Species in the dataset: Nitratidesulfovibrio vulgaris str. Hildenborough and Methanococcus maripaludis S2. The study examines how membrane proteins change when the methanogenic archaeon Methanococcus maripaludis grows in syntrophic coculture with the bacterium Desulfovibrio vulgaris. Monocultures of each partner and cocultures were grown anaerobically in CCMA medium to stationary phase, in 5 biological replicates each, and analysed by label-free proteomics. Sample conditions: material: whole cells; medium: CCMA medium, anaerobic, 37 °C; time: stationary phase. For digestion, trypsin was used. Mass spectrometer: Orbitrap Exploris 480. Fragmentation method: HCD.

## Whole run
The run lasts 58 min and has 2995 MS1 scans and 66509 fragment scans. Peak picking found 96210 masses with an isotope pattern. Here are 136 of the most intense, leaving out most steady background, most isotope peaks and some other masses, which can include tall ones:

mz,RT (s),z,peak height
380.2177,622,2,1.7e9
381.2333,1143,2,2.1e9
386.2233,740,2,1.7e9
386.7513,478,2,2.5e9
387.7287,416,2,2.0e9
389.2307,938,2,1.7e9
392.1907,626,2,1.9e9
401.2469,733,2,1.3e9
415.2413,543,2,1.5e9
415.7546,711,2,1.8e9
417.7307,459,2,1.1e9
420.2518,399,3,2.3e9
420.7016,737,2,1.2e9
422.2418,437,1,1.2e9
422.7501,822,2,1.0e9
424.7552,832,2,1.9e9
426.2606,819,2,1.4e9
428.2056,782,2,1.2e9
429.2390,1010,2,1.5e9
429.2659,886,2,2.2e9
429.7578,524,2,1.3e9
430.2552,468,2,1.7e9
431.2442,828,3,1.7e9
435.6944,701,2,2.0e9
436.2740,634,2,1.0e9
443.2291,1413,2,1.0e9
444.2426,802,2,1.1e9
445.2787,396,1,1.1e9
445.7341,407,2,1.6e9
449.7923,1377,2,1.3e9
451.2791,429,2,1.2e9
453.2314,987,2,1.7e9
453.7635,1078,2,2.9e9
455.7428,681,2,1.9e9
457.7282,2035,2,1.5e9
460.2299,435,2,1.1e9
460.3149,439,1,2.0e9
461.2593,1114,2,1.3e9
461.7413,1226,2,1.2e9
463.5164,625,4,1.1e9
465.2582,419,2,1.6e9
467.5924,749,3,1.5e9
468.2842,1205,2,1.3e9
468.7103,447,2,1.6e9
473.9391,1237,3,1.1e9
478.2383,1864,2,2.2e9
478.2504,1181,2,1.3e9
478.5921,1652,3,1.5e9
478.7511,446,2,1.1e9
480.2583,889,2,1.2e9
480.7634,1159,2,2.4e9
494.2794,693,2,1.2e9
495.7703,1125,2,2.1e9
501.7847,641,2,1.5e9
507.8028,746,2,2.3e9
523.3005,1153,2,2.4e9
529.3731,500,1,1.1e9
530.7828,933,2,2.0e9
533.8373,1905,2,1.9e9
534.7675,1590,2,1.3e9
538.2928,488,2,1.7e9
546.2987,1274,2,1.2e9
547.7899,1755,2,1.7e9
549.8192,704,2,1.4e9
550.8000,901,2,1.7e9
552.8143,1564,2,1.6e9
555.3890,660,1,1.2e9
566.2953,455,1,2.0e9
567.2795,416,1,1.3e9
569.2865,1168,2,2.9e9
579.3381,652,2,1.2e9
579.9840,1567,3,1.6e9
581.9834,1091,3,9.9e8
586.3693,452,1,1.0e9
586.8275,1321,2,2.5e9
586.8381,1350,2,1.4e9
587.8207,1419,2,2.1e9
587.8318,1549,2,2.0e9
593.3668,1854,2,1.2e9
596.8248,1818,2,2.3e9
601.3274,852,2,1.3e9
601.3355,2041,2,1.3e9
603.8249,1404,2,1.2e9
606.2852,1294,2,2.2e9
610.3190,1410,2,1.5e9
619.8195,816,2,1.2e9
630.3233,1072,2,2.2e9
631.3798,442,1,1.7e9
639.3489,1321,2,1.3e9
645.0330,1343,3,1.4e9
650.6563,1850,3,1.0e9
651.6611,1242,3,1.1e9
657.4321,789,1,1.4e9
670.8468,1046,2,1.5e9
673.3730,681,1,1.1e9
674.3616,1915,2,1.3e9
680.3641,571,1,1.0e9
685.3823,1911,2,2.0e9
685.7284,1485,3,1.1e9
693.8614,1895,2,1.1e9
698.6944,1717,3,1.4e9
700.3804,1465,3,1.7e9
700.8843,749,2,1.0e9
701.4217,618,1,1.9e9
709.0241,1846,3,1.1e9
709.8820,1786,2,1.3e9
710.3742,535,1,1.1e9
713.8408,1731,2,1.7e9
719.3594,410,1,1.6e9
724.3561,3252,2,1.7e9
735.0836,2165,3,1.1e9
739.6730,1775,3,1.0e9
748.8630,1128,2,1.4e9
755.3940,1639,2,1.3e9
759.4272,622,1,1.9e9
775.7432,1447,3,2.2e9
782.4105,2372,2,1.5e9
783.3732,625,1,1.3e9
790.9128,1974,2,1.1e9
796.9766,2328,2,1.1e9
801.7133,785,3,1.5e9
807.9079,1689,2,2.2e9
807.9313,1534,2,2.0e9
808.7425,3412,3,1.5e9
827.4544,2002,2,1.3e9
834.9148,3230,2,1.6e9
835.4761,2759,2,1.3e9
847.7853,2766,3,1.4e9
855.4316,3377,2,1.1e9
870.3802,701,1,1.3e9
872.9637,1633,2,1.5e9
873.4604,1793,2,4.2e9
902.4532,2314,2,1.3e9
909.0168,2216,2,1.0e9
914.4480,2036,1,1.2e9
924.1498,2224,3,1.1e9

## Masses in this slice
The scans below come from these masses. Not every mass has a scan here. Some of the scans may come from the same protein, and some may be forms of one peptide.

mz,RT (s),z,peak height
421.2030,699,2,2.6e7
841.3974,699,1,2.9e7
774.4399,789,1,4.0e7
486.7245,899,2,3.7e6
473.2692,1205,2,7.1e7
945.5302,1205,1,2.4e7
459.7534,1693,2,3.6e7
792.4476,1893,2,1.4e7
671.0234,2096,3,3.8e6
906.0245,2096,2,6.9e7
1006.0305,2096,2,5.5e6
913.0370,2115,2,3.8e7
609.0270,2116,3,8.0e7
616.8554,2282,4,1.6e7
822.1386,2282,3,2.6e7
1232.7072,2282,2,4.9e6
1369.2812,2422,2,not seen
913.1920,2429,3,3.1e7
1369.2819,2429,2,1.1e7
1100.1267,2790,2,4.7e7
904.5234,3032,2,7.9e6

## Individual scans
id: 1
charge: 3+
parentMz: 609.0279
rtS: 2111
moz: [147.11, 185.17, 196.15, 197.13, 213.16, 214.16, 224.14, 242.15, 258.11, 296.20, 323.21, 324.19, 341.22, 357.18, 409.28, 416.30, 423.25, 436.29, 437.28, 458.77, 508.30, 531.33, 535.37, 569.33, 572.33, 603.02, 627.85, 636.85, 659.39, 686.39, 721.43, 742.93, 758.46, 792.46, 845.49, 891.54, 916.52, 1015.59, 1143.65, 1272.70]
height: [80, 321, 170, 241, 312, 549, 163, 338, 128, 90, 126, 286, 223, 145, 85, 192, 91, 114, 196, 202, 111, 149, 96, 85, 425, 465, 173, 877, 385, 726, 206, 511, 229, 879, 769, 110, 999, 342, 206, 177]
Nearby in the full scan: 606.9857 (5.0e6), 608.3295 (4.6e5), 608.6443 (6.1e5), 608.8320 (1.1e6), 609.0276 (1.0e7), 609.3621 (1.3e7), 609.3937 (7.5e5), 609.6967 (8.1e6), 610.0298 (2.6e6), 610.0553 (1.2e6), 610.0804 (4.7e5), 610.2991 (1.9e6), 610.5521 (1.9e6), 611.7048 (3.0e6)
Fragment matches: y1 +K (147.11), y3 +RL (416.30), y4 +D (531.33), y5 +Q (659.39), y6 +V (758.46), y7 +S (845.49), y7(2+) (423.25), y8 +A (916.52), y8(2+) (458.77), y9 +V (1015.59), y9(2+) (508.30), y11 +GA (1143.65), y11(2+) (572.33), y12 +E (1272.70), y12(2+) (636.85), y13(2+) +V (686.39), y14(2+) +L (742.93), y15(2+) +V (792.46), b2 +QL (242.15), b3 +V (341.22), y12-18(2+) (627.85), b2-18 (224.14), b3-18 (323.21), b3-17 (324.19), b4-18 (436.29), b4-17 (437.28), b5-18 (535.37), b7-18 (721.43), b9-18 (891.54), a2 (214.16), precursor-18(3+) (603.02), LV-28 internal (185.17), LV internal (213.16), EGA internal (258.11), VEGA internal (357.18)
Suggested sequence: QLVLVEGAVASVQDRLK, near certain
Source protein: Large ribosomal subunit protein uL4 (rplD, Q72CH9, Nitratidesulfovibrio vulgaris)

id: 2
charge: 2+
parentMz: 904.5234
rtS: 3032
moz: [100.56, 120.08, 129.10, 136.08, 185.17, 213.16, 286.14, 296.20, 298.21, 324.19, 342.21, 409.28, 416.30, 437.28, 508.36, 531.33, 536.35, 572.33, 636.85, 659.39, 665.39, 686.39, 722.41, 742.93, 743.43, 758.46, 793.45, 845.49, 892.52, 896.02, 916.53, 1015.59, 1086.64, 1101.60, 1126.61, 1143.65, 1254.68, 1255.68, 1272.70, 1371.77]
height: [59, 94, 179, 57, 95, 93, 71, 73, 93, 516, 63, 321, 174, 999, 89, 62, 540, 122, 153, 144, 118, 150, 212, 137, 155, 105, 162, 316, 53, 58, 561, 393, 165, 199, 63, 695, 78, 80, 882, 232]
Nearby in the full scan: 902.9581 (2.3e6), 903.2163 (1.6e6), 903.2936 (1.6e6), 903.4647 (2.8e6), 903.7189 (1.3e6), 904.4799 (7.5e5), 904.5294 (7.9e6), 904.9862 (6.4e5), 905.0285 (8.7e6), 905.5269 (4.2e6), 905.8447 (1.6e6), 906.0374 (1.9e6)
Against scan 1, this peptide measures about 17.03 Da lighter. Shared peaks include scan 1's y8, y9, y11, y11(2+), y12, y12(2+), y13(2+) and y14(2+). Shifted by that mass: scan 1's b3 to 324.19.
Fragment matches: y3 +RLK (416.30), y4 +D (531.33), y5 +Q (659.39), y6 +V (758.46), y7 +S (845.49), y8 +A (916.53), y9 +V (1015.59), y10 +A (1086.64), y11 +G (1143.65), y11(2+) (572.33), y12 +E (1272.70), y12(2+) (636.85), y13 +V (1371.77), y13(2+) (686.39), y14(2+) +L (742.93), b3 +[-17.0265]-QLV (324.19), b4 +L (437.28), b5 +V (536.35), b6 +E (665.39), b7 +G (722.41), b8 +A (793.45), b9 +V (892.52), y1-18 (129.10), y12-18 (1254.68), y12-17 (1255.68), a3 (296.20), a4 (409.28), LV-28 internal (185.17), LV internal (213.16), VEG internal (286.14), LVE internal (342.21), y14(2+)+i (743.43)
Suggested sequence: [-17.0265]-QLVLVEGAVASVQDRLK, near certain
Source protein: Large ribosomal subunit protein uL4 (rplD, Q72CH9, Nitratidesulfovibrio vulgaris)

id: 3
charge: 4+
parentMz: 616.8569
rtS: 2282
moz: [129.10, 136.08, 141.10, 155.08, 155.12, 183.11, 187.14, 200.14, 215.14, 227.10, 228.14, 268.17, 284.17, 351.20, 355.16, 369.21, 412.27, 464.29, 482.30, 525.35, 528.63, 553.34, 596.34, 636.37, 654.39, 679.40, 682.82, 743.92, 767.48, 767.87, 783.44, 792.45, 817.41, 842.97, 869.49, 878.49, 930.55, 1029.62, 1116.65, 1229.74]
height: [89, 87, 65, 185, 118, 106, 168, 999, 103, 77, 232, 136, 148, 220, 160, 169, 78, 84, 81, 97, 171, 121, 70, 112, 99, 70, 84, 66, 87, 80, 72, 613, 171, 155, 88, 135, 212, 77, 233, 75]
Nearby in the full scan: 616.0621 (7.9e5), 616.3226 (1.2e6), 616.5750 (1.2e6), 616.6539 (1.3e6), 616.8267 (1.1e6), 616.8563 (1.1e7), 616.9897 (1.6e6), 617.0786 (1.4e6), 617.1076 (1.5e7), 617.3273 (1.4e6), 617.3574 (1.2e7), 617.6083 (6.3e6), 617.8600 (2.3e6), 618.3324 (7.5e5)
Fragment matches: y2 +HK (284.17), y3 +K (412.27), y4 +L (525.35), y6 +EI (767.48), y7 +Y (930.55), y8 +V (1029.62), y9 +S (1116.65), y10 +L (1229.74), y11(2+) +Q (679.40), y12(2+) +E (743.92), y13(2+) +P (792.45), y13(3+) (528.63), y14(2+) +T (842.97), y15(2+) +A (878.49), b2 +NI (228.14), b6 (596.34), y1-18 (129.10), y13-18(2+) (783.44), y15-18(2+) (869.49), a2 (200.14), PG internal (155.08), IT-28 internal (187.14), IT internal (215.14), PE internal (227.10), IPG internal (268.17), PEQ internal (355.16), PGIT internal (369.21), PGITI internal (482.30), PGITIA internal (553.34), Imm-Y (136.08)
Suggested sequence: NIPGITIATPEQLSVYEILKHK, near certain
Source protein: Large ribosomal subunit protein uL4 (rplD, Q72CH9, Nitratidesulfovibrio vulgaris)

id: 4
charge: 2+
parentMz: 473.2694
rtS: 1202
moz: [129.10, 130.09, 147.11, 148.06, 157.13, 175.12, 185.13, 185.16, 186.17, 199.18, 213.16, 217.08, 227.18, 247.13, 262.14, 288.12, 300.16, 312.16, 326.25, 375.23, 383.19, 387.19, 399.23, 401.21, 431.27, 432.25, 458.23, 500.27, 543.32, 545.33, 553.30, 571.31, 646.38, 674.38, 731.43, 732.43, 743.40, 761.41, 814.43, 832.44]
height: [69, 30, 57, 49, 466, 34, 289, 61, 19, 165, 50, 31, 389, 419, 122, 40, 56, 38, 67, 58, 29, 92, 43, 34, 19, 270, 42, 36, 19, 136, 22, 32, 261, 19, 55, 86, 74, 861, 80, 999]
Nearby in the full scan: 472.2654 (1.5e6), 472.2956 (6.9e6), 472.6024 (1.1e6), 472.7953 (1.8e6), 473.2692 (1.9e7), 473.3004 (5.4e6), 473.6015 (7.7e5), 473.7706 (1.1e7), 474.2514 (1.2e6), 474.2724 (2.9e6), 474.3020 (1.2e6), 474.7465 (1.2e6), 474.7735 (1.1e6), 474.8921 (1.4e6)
Fragment matches: y1 +K (147.11), y2 +D (262.14), y3 +L (375.23), y4 +G (432.25), y5 +L (545.33), y6 +T (646.38), y7 +D (761.41), y8 +A (832.44), b2 +IA (185.13), b3 +D (300.16), b4 +T (401.21), b6 +LG (571.31), y1-18 (129.10), y1-17 (130.09), y7-18 (743.40), y8-18 (814.43), b4-18 (383.19), b6-18 (553.30), a2 (157.13), a6 (543.32), DT internal (217.08), ADT internal (288.12), DTLG internal (387.19), LGLD internal (399.23)
Suggested sequence: IADTLGLDK, near certain
Source protein: Large ribosomal subunit protein uL4 (rplD, Q72CH9, Nitratidesulfovibrio vulgaris)

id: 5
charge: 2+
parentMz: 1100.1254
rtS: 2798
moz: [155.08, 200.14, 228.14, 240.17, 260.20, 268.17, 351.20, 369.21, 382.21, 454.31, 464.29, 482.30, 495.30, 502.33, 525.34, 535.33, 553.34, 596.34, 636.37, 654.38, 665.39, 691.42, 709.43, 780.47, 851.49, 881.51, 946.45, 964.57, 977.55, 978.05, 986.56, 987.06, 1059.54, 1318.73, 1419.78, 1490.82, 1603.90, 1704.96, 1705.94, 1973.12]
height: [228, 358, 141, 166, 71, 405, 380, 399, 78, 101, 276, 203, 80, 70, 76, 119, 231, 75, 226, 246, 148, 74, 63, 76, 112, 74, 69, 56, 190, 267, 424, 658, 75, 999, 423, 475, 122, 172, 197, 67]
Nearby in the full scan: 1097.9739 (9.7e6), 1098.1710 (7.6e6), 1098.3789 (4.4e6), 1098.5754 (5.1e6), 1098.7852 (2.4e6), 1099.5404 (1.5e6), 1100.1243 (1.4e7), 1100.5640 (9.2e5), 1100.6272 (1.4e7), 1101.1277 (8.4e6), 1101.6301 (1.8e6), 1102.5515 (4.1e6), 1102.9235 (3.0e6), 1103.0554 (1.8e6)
Compared with scan 3, the neutral mass is about 265.16 Da lighter. The peaks in common include that scan's b2 and b6. Shifted by that mass: that scan's y6 to 502.33 (y4 here), y7 to 665.39 (y5 here), y9 to 851.49 (y7 here), y10 to 964.57 (y8 here).
Fragment matches: y2 +LK (260.20), y4 +EI (502.33), y5 +Y (665.39), y7 +SV (851.49), y8 +L (964.57), y11 +PEQ (1318.73), y12 +T (1419.78), y13 +A (1490.82), y14 +I (1603.90), y15 +T (1704.96), y18(2+) +PGI (986.56), b2 +NI (228.14), b4 +PG (382.21), b5 +I (495.30), b6 +T (596.34), b7 +I (709.43), b8 +A (780.47), b9 +T (881.51), y18-18(2+) (977.55), b7-18 (691.42), a2 (200.14), PG internal (155.08), IPG internal (268.17), PGIT internal (369.21), PGITI internal (482.30), PGITIA internal (553.34), y18-18(2+)+i (978.05), y18(2+)+i (987.06)
Suggested sequence: NIPGITIATPEQLSVYEILK, near certain
Source protein: Large ribosomal subunit protein uL4 (rplD, Q72CH9, Nitratidesulfovibrio vulgaris)

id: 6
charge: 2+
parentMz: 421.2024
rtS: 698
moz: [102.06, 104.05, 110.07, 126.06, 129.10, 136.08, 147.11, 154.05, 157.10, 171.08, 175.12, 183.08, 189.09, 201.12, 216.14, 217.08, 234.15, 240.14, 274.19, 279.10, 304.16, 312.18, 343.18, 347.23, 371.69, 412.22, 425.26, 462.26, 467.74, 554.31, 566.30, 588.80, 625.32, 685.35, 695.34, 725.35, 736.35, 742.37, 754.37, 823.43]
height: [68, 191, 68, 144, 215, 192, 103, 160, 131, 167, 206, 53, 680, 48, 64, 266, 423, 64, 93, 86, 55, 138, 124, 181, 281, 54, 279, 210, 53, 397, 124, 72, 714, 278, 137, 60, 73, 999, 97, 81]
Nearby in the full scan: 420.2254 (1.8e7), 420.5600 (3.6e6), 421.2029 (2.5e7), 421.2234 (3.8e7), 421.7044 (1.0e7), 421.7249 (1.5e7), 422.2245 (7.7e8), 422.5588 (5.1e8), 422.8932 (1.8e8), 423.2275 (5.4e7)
Fragment matches: y1 +K (147.11), y2 +S (234.15), y3 +I (347.23), y4 +D (462.26), y5 +Y (625.32), y6 +E (754.37), b2 +SE (217.08), y1-18 (129.10), y2-18 (216.14), y5-18(2+) (304.16), y6-18 (736.35), a2 (189.09), Imm-E (102.06), Imm-Y (136.08)
Suggested sequence: SEYDISK, near certain
Source protein: Phosphoribosylaminoimidazole-succinocarboxamide synthase (purC, Q6LZT3, Methanococcus maripaludis)

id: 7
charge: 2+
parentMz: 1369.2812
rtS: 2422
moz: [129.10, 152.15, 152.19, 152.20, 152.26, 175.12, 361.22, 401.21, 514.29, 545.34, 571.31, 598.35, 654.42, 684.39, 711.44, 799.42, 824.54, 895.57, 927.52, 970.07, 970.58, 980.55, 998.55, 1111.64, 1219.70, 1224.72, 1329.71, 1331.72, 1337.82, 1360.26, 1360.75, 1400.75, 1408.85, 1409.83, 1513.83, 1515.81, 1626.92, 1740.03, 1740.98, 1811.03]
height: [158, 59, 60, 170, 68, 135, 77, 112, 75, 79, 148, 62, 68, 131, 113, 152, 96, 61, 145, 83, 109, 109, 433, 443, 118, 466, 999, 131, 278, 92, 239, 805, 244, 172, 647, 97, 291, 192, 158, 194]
Fragment matches: y1 +R (175.12), y3 +SV (361.22), y5 +AL (545.34), y12 (1329.71), y13 +A (1400.75), y14 +I (1513.83), y15 +I (1626.92), y17 +AL (1811.03), y18(2+) +K (970.07), y23(2+) (1219.70), b4 (401.21), b5 +L (514.29), b6 +G (571.31), b7 +L (684.39), b8 +D (799.42), b9 +K (927.52), b10 +A (998.55), b11 +L (1111.64), b12 +I (1224.72), b13 +I (1337.82), b14 +A (1408.85), b10-18 (980.55), precursor-18(2+) (1360.26), y18(2+)+i (970.58)
Suggested sequence: IADTLGLDKALIIAPEENTTLALSVR, near certain
Source protein: Large ribosomal subunit protein uL4 (rplD, Q72CH9, Nitratidesulfovibrio vulgaris)

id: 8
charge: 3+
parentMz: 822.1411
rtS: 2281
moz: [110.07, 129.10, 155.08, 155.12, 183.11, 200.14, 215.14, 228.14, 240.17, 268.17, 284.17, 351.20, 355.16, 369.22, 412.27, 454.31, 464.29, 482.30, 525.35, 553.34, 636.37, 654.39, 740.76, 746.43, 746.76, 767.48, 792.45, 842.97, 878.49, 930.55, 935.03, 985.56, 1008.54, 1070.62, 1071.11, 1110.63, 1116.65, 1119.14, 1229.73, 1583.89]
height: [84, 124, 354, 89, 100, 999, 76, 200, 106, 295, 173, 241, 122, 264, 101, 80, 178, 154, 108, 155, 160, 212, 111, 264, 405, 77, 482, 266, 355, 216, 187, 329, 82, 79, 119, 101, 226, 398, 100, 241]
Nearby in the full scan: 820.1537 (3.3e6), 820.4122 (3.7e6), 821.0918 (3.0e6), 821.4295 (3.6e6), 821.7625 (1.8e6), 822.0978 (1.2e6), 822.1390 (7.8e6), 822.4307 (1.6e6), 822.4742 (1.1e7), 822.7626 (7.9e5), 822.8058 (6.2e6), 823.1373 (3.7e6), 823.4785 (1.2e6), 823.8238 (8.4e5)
The same neutral mass as scan 3, in a different charge state and at about the same time. Recurring here: that scan's y4, y6, y7, y9, y10, y13(2+), y14(2+) and y15(2+).
Fragment matches: y2 +HK (284.17), y3 +K (412.27), y4 +L (525.35), y6 +EI (767.48), y7 +Y (930.55), y9 +SV (1116.65), y10 +L (1229.73), y13 +PEQ (1583.89), y13(2+) (792.45), y14(2+) +T (842.97), y15(2+) +A (878.49), y16(2+) +I (935.03), y17(2+) +T (985.56), y20(2+) +PGI (1119.14), y20(3+) (746.43), b2 +NI (228.14), y1-18 (129.10), y20-17(2+) (1110.63), a2 (200.14), PG internal (155.08), IT internal (215.14), IPG internal (268.17), PEQ internal (355.16), PGIT internal (369.22), PGITI internal (482.30), PGITIA internal (553.34), Imm-H (110.07), y20(3+)+i (746.76)
Suggested sequence: NIPGITIATPEQLSVYEILKHK, near certain
Source protein: Large ribosomal subunit protein uL4 (rplD, Q72CH9, Nitratidesulfovibrio vulgaris)

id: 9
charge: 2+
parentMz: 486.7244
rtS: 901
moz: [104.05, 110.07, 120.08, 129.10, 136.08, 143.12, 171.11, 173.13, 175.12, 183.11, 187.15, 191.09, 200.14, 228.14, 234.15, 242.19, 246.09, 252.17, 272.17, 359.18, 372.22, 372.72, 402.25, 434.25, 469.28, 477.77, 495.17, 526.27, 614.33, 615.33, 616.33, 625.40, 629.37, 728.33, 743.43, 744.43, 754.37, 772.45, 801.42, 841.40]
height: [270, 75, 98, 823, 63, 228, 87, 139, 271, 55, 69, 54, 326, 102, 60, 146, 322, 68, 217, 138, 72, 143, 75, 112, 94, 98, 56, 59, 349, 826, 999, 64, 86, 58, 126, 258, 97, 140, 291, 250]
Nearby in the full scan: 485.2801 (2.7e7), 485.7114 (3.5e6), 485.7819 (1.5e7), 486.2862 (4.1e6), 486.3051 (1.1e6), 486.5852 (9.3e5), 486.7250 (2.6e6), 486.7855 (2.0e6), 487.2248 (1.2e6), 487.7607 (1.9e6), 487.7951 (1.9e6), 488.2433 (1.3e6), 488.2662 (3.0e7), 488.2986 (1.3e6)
Fragment matches: y2 +SK (234.15), y6 (754.37), y7 +S (841.40), y1-18 (129.10), a2 (191.09), Imm-M (104.05), Imm-Y (136.08)
Suggested sequence: MSEYDISK, very likely
Source protein: Phosphoribosylaminoimidazole-succinocarboxamide synthase (purC, Q6LZT3, Methanococcus maripaludis)

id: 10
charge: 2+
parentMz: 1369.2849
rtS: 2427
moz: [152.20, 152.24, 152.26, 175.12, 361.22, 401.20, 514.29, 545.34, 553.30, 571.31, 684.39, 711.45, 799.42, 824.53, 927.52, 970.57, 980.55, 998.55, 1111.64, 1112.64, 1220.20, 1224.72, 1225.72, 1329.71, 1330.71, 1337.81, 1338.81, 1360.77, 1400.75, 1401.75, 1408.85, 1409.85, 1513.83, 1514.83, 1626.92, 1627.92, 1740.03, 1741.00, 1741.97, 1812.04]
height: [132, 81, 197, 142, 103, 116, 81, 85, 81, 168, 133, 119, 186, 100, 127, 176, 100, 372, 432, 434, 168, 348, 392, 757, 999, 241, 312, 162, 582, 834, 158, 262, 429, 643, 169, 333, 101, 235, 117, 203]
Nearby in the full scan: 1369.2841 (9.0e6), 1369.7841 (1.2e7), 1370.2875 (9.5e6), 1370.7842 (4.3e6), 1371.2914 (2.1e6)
The same precursor as scan 7 and at about the same time. Shared peaks include scan 7's b14, y1, y3, y5, y12, y13, y14 and y15.
Fragment matches: y1 +R (175.12), y3 +SV (361.22), y5 +AL (545.34), y12 (1329.71), y13 +A (1400.75), y14 +I (1513.83), y15 +I (1626.92), y21(2+) (1112.64), b4 (401.20), b5 +L (514.29), b6 +G (571.31), b7 +L (684.39), b8 +D (799.42), b9 +K (927.52), b10 +A (998.55), b11 +L (1111.64), b12 +I (1224.72), b13 +I (1337.81), b14 +A (1408.85), b6-18 (553.30), b10-18 (980.55), precursor-17(2+) (1360.77), b12+i (1225.72), y12+i (1330.71), b13+i (1338.81), y13+i (1401.75), b14+i (1409.85), y14+i (1514.83)
Suggested sequence: IADTLGLDKALIIAPEENTTLALSVR, near certain
Source protein: Large ribosomal subunit protein uL4 (rplD, Q72CH9, Nitratidesulfovibrio vulgaris)

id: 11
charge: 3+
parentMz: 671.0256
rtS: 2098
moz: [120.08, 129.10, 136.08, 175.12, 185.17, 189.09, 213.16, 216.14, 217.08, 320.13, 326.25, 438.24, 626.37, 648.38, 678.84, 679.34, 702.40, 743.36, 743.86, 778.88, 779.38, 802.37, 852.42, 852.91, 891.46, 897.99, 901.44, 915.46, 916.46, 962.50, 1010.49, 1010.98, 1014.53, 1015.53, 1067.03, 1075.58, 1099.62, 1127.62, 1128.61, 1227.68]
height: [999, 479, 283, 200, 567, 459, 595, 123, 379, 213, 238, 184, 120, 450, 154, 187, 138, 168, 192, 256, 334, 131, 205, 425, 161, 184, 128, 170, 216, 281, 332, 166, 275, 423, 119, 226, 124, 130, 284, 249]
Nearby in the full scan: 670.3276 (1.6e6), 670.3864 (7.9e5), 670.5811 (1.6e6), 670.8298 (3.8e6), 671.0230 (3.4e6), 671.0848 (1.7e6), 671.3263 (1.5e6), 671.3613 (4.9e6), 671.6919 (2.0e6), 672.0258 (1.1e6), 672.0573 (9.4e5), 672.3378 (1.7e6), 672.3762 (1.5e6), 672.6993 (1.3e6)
Fragment matches: y4 (438.24), y6 +PI (648.38), y8 +NE (891.46), y9 +A (962.50), y10 +L (1075.58), y13(2+) +SKI (702.40), y16(2+) +YDI (897.99), b2 +SE (217.08), y1-18 (129.10), a2 (189.09), Imm-Y (136.08)
Suggested sequence: SEYDISKILANEPIYAGK, very likely
Source protein: Phosphoribosylaminoimidazole-succinocarboxamide synthase (purC, Q6LZT3, Methanococcus maripaludis)

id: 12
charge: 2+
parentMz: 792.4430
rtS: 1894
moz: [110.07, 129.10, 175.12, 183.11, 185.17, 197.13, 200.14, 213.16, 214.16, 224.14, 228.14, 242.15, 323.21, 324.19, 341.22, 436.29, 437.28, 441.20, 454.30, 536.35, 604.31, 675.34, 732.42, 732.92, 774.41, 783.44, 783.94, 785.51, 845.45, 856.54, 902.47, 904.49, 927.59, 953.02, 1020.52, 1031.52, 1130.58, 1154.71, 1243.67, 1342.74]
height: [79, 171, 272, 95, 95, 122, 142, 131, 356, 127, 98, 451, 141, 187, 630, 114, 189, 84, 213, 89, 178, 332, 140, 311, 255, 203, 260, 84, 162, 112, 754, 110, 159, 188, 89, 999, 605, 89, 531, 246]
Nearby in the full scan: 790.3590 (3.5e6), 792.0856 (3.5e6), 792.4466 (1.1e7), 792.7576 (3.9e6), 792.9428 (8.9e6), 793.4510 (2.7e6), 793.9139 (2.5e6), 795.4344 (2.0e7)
Compared with scan 1, this peptide measures about 241.19 Da lighter. Shared peaks include that scan's b2 and b3. Moved by the same mass: scan 1's y7 to 604.31 (y5 here), y8 to 675.34 (y6 here), y9 to 774.41 (y7 here), y11 to 902.47 (y9 here), y12 to 1031.52 (y10 here).
Fragment matches: y1 +R (175.12), y5 (604.31), y6 +A (675.34), y7 +V (774.41), y8 +A (845.45), y9 +G (902.47), y10 +E (1031.52), y11 +V (1130.58), y12 +L (1243.67), y13 +V (1342.74), b2 +QL (242.15), b3 +V (341.22), b4 +L (454.30), b2-18 (224.14), b3-18 (323.21), b3-17 (324.19), b4-18 (436.29), b4-17 (437.28), b5-17 (536.35), a2 (214.16), precursor-18(2+) (783.44), LV-28 internal (185.17), VQ-28 internal (200.14), LV internal (213.16), VQ internal (228.14), precursor-18(2+)+i (783.94)
Suggested sequence: QLVLVEGAVASVQDR, near certain
Source protein: Large ribosomal subunit protein uL4 (rplD, Q72CH9, Nitratidesulfovibrio vulgaris)

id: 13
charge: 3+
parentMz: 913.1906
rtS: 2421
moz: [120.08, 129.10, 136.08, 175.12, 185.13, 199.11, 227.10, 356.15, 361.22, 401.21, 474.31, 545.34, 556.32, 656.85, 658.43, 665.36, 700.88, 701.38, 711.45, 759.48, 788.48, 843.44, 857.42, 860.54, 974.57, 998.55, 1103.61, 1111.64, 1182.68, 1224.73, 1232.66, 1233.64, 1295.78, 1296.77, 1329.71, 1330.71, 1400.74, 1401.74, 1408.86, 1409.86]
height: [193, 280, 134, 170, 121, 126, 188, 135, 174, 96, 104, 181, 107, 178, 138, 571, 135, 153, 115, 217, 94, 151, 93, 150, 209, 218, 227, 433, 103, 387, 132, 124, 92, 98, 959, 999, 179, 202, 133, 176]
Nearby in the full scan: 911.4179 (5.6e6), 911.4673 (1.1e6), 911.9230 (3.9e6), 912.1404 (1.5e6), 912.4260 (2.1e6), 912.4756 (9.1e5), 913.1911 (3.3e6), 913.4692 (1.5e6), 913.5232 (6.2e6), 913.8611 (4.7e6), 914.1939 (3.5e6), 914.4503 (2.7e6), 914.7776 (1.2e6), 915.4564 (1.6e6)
The same neutral mass as scan 7, in a different charge state and at about the same time. Shared peaks include that scan's b10, b11, b12, y1, y3, y5, y12 and y13.
Fragment matches: y1 +R (175.12), y3 +SV (361.22), y4 +L (474.31), y5 +A (545.34), y6 +L (658.43), y7 +T (759.48), y9 +NT (974.57), y10 +E (1103.61), y11 +E (1232.66), y12 +P (1329.71), y12(2+) (665.36), y13 +A (1400.74), y13(2+) (700.88), b2 +IA (185.13), b4 +DT (401.21), b10 (998.55), b11 +L (1111.64), b11(2+) (556.32), b12 +I (1224.73), y12-17(2+) (656.85), PE-28 internal (199.11), PE internal (227.10), PEE internal (356.15), y13(2+)+i (701.38), y12+i (1330.71), y13+i (1401.74)
Suggested sequence: IADTLGLDKALIIAPEENTTLALSVR, near certain
Source protein: Large ribosomal subunit protein uL4 (rplD, Q72CH9, Nitratidesulfovibrio vulgaris)

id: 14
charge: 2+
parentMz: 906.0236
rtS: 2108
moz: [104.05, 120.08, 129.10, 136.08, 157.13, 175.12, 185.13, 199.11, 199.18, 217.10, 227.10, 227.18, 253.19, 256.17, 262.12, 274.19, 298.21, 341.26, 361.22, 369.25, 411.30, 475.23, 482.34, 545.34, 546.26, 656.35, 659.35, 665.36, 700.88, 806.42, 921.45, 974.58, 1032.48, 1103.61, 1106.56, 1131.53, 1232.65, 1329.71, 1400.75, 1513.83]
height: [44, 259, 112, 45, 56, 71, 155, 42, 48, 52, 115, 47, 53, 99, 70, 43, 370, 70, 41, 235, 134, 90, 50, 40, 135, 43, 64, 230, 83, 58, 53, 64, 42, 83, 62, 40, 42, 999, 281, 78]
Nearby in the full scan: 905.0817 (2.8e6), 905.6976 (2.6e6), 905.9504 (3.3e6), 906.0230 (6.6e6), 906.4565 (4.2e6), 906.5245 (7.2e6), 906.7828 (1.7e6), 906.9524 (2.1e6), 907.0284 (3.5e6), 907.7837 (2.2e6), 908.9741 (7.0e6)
Relative to scan 7, the neutral mass is about 926.52 Da lighter. The peaks in common include that scan's y1, y3, y5, y12, y13 and y14. Moved by the same mass: scan 7's b11 to 185.13 (b2 here), b12 to 298.21 (b3 here), b13 to 411.30 (b4 here), b14 to 482.34 (b5 here).
Fragment matches: y1 +R (175.12), y2 +V (274.19), y3 +S (361.22), y5 +AL (545.34), y9 (974.58), y10 +E (1103.61), y11 +E (1232.65), y12 +P (1329.71), y12(2+) (665.36), y13 +A (1400.75), y13(2+) (700.88), y14 +I (1513.83), b2 +AL (185.13), b3 +I (298.21), b4 +I (411.30), b5 +A (482.34), y12-18(2+) (656.35), a2 (157.13), PE-28 internal (199.11), LI-28 internal (199.18), PE internal (227.10), LI internal (227.18)
Suggested sequence: ALIIAPEENTTLALSVR, near certain
Source protein: Large ribosomal subunit protein uL4 (rplD, Q72CH9, Nitratidesulfovibrio vulgaris)

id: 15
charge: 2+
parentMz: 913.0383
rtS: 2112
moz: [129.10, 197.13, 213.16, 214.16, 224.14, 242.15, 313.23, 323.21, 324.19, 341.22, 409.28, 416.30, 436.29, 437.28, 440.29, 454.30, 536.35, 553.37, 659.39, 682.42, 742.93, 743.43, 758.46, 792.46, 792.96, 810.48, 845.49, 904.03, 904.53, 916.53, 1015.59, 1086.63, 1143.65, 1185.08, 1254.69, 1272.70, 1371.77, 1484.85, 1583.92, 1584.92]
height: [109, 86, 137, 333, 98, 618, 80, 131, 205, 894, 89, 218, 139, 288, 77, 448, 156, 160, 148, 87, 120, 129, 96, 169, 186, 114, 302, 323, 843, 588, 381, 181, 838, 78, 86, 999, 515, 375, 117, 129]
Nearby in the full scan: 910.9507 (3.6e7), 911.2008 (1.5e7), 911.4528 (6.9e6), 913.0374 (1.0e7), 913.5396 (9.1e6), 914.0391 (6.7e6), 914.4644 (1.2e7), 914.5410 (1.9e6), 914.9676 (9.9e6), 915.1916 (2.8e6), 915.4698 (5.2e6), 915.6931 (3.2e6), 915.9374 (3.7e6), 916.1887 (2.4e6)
Same neutral mass as scan 1, in a different charge state and at about the same time. The peaks in common include scan 1's y6, y7, y8, y9, y11, y12, y14(2+) and y15(2+).
Fragment matches: y3 +RLK (416.30), y5 +QD (659.39), y6 +V (758.46), y7 +S (845.49), y8 +A (916.53), y9 +V (1015.59), y10 +A (1086.63), y11 +G (1143.65), y12 +E (1272.70), y13 +V (1371.77), y14 +L (1484.85), y14(2+) (742.93), y15 +V (1583.92), y15(2+) (792.46), b2 +QL (242.15), b3 +V (341.22), b4 +L (454.30), b5 +V (553.37), b6 +E (682.42), b8 +GA (810.48), y1-18 (129.10), y12-18 (1254.69), b2-18 (224.14), b3-18 (323.21), b3-17 (324.19), b4-18 (436.29), b4-17 (437.28), b5-17 (536.35), a2 (214.16), a3 (313.23), precursor-18(2+) (904.03), precursor-17(2+) (904.53), LV internal (213.16), y14(2+)+i (743.43), y15(2+)+i (792.96), y15+i (1584.92)
Suggested sequence: QLVLVEGAVASVQDRLK, near certain
Source protein: Large ribosomal subunit protein uL4 (rplD, Q72CH9, Nitratidesulfovibrio vulgaris)

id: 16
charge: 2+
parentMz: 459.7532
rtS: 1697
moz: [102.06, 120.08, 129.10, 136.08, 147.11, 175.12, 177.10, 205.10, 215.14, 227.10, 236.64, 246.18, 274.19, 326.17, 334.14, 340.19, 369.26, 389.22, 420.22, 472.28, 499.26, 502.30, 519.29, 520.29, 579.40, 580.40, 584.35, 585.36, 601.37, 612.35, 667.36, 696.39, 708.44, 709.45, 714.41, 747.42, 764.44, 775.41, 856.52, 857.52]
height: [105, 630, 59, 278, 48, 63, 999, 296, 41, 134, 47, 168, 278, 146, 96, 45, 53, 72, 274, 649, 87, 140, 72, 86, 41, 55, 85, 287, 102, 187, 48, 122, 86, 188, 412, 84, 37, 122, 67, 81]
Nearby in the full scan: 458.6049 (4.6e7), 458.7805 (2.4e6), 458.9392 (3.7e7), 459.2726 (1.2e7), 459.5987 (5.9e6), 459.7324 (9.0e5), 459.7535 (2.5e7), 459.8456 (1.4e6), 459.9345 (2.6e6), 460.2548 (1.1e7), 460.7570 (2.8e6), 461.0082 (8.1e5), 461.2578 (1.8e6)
Fragment matches: y1 +K (147.11), y2 +V (246.18), y4 +PE (472.28), y4(2+) (236.64), y5 +L (585.36), y6 +E (714.41), b2 +GF (205.10), b3 +E (334.14), y1-18 (129.10), y6-18 (696.39), a2 (177.10), PE internal (227.10), PEV internal (326.17), ELP internal (340.19), Imm-E (102.06), Imm-F (120.08)
Suggested sequence: GFELPEVK, near certain
Source protein: Large ribosomal subunit protein uL4 (rplD, Q72CH9, Nitratidesulfovibrio vulgaris)
Further peaks fit a co-eluting peptide: VRADGLYVLDVR, 3+, precursor 459.26. Ions: y1 (175.12), y2 (274.19), y3 (389.22), b5 (499.26), y4 (502.30), y5 (601.37), b6 (612.35), y6 (764.44), b7 (775.41)

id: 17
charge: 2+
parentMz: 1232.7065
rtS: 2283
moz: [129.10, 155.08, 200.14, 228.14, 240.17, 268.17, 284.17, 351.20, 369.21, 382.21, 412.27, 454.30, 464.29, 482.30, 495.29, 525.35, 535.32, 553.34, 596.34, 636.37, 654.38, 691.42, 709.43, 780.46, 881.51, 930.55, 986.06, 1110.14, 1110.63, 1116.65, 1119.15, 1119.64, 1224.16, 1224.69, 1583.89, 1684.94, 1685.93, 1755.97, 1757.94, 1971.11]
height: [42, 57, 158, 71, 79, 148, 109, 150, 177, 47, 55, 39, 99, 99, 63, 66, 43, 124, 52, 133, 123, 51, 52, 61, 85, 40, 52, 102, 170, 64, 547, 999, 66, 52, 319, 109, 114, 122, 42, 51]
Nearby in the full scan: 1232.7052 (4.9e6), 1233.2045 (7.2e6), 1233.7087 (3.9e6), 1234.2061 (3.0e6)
Same neutral mass as scan 3, at another charge and at about the same time. The peaks in common include scan 3's b2, b6, y2, y3, y4, y7 and y9.
Fragment matches: y2 +HK (284.17), y3 +K (412.27), y4 +L (525.35), y7 +YEI (930.55), y9 +SV (1116.65), y13 (1583.89), y14 +T (1684.94), y15 +A (1755.97), y20(2+) (1119.15), b2 +NI (228.14), b4 +PG (382.21), b5 +I (495.29), b6 +T (596.34), b7 +I (709.43), b8 +A (780.46), b9 +T (881.51), y1-18 (129.10), y20-18(2+) (1110.14), y20-17(2+) (1110.63), b7-18 (691.42), a2 (200.14), PG internal (155.08), IPG internal (268.17), PGIT internal (369.21), PGITI internal (482.30), PGITIA internal (553.34)
Suggested sequence: NIPGITIATPEQLSVYEILKHK, near certain
Source protein: Large ribosomal subunit protein uL4 (rplD, Q72CH9, Nitratidesulfovibrio vulgaris)

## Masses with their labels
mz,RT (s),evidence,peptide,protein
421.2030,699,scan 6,SEYDISK,purC
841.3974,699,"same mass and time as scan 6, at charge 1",SEYDISK,purC
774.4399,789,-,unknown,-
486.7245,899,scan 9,MSEYDISK,purC
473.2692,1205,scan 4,IADTLGLDK,rplD
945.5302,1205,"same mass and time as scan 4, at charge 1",IADTLGLDK,rplD
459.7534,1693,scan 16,GFELPEVK,rplD
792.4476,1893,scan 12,QLVLVEGAVASVQDR,rplD
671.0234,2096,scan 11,SEYDISKILANEPIYAGK,purC
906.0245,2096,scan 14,ALIIAPEENTTLALSVR,rplD
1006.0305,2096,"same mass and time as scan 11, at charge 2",SEYDISKILANEPIYAGK,purC
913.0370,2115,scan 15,QLVLVEGAVASVQDRLK,rplD
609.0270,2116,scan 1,QLVLVEGAVASVQDRLK,rplD
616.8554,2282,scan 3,NIPGITIATPEQLSVYEILKHK,rplD
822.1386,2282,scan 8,NIPGITIATPEQLSVYEILKHK,rplD
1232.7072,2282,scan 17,NIPGITIATPEQLSVYEILKHK,rplD
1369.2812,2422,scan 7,IADTLGLDKALIIAPEENTTLALSVR,rplD
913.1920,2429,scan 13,IADTLGLDKALIIAPEENTTLALSVR,rplD
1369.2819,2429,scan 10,IADTLGLDKALIIAPEENTTLALSVR,rplD
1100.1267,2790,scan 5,NIPGITIATPEQLSVYEILK,rplD
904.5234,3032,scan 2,[-17.0265]-QLVLVEGAVASVQDRLK,rplD

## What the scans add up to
- Scans 1, 2, 3, 4, 5, 7, 8, 10, 12, 13, 14, 15, 16 and 17: 8 peptides of Large ribosomal subunit protein uL4 (rplD, Q72CH9, Nitratidesulfovibrio vulgaris). These scans cover residues 128-135 and 142-206 of its 206 residues.
- Scans 6, 9 and 11: 3 peptides of Phosphoribosylaminoimidazole-succinocarboxamide synthase (purC, Q6LZT3, Methanococcus maripaludis). These scans cover residues 1-19 of its 246 residues.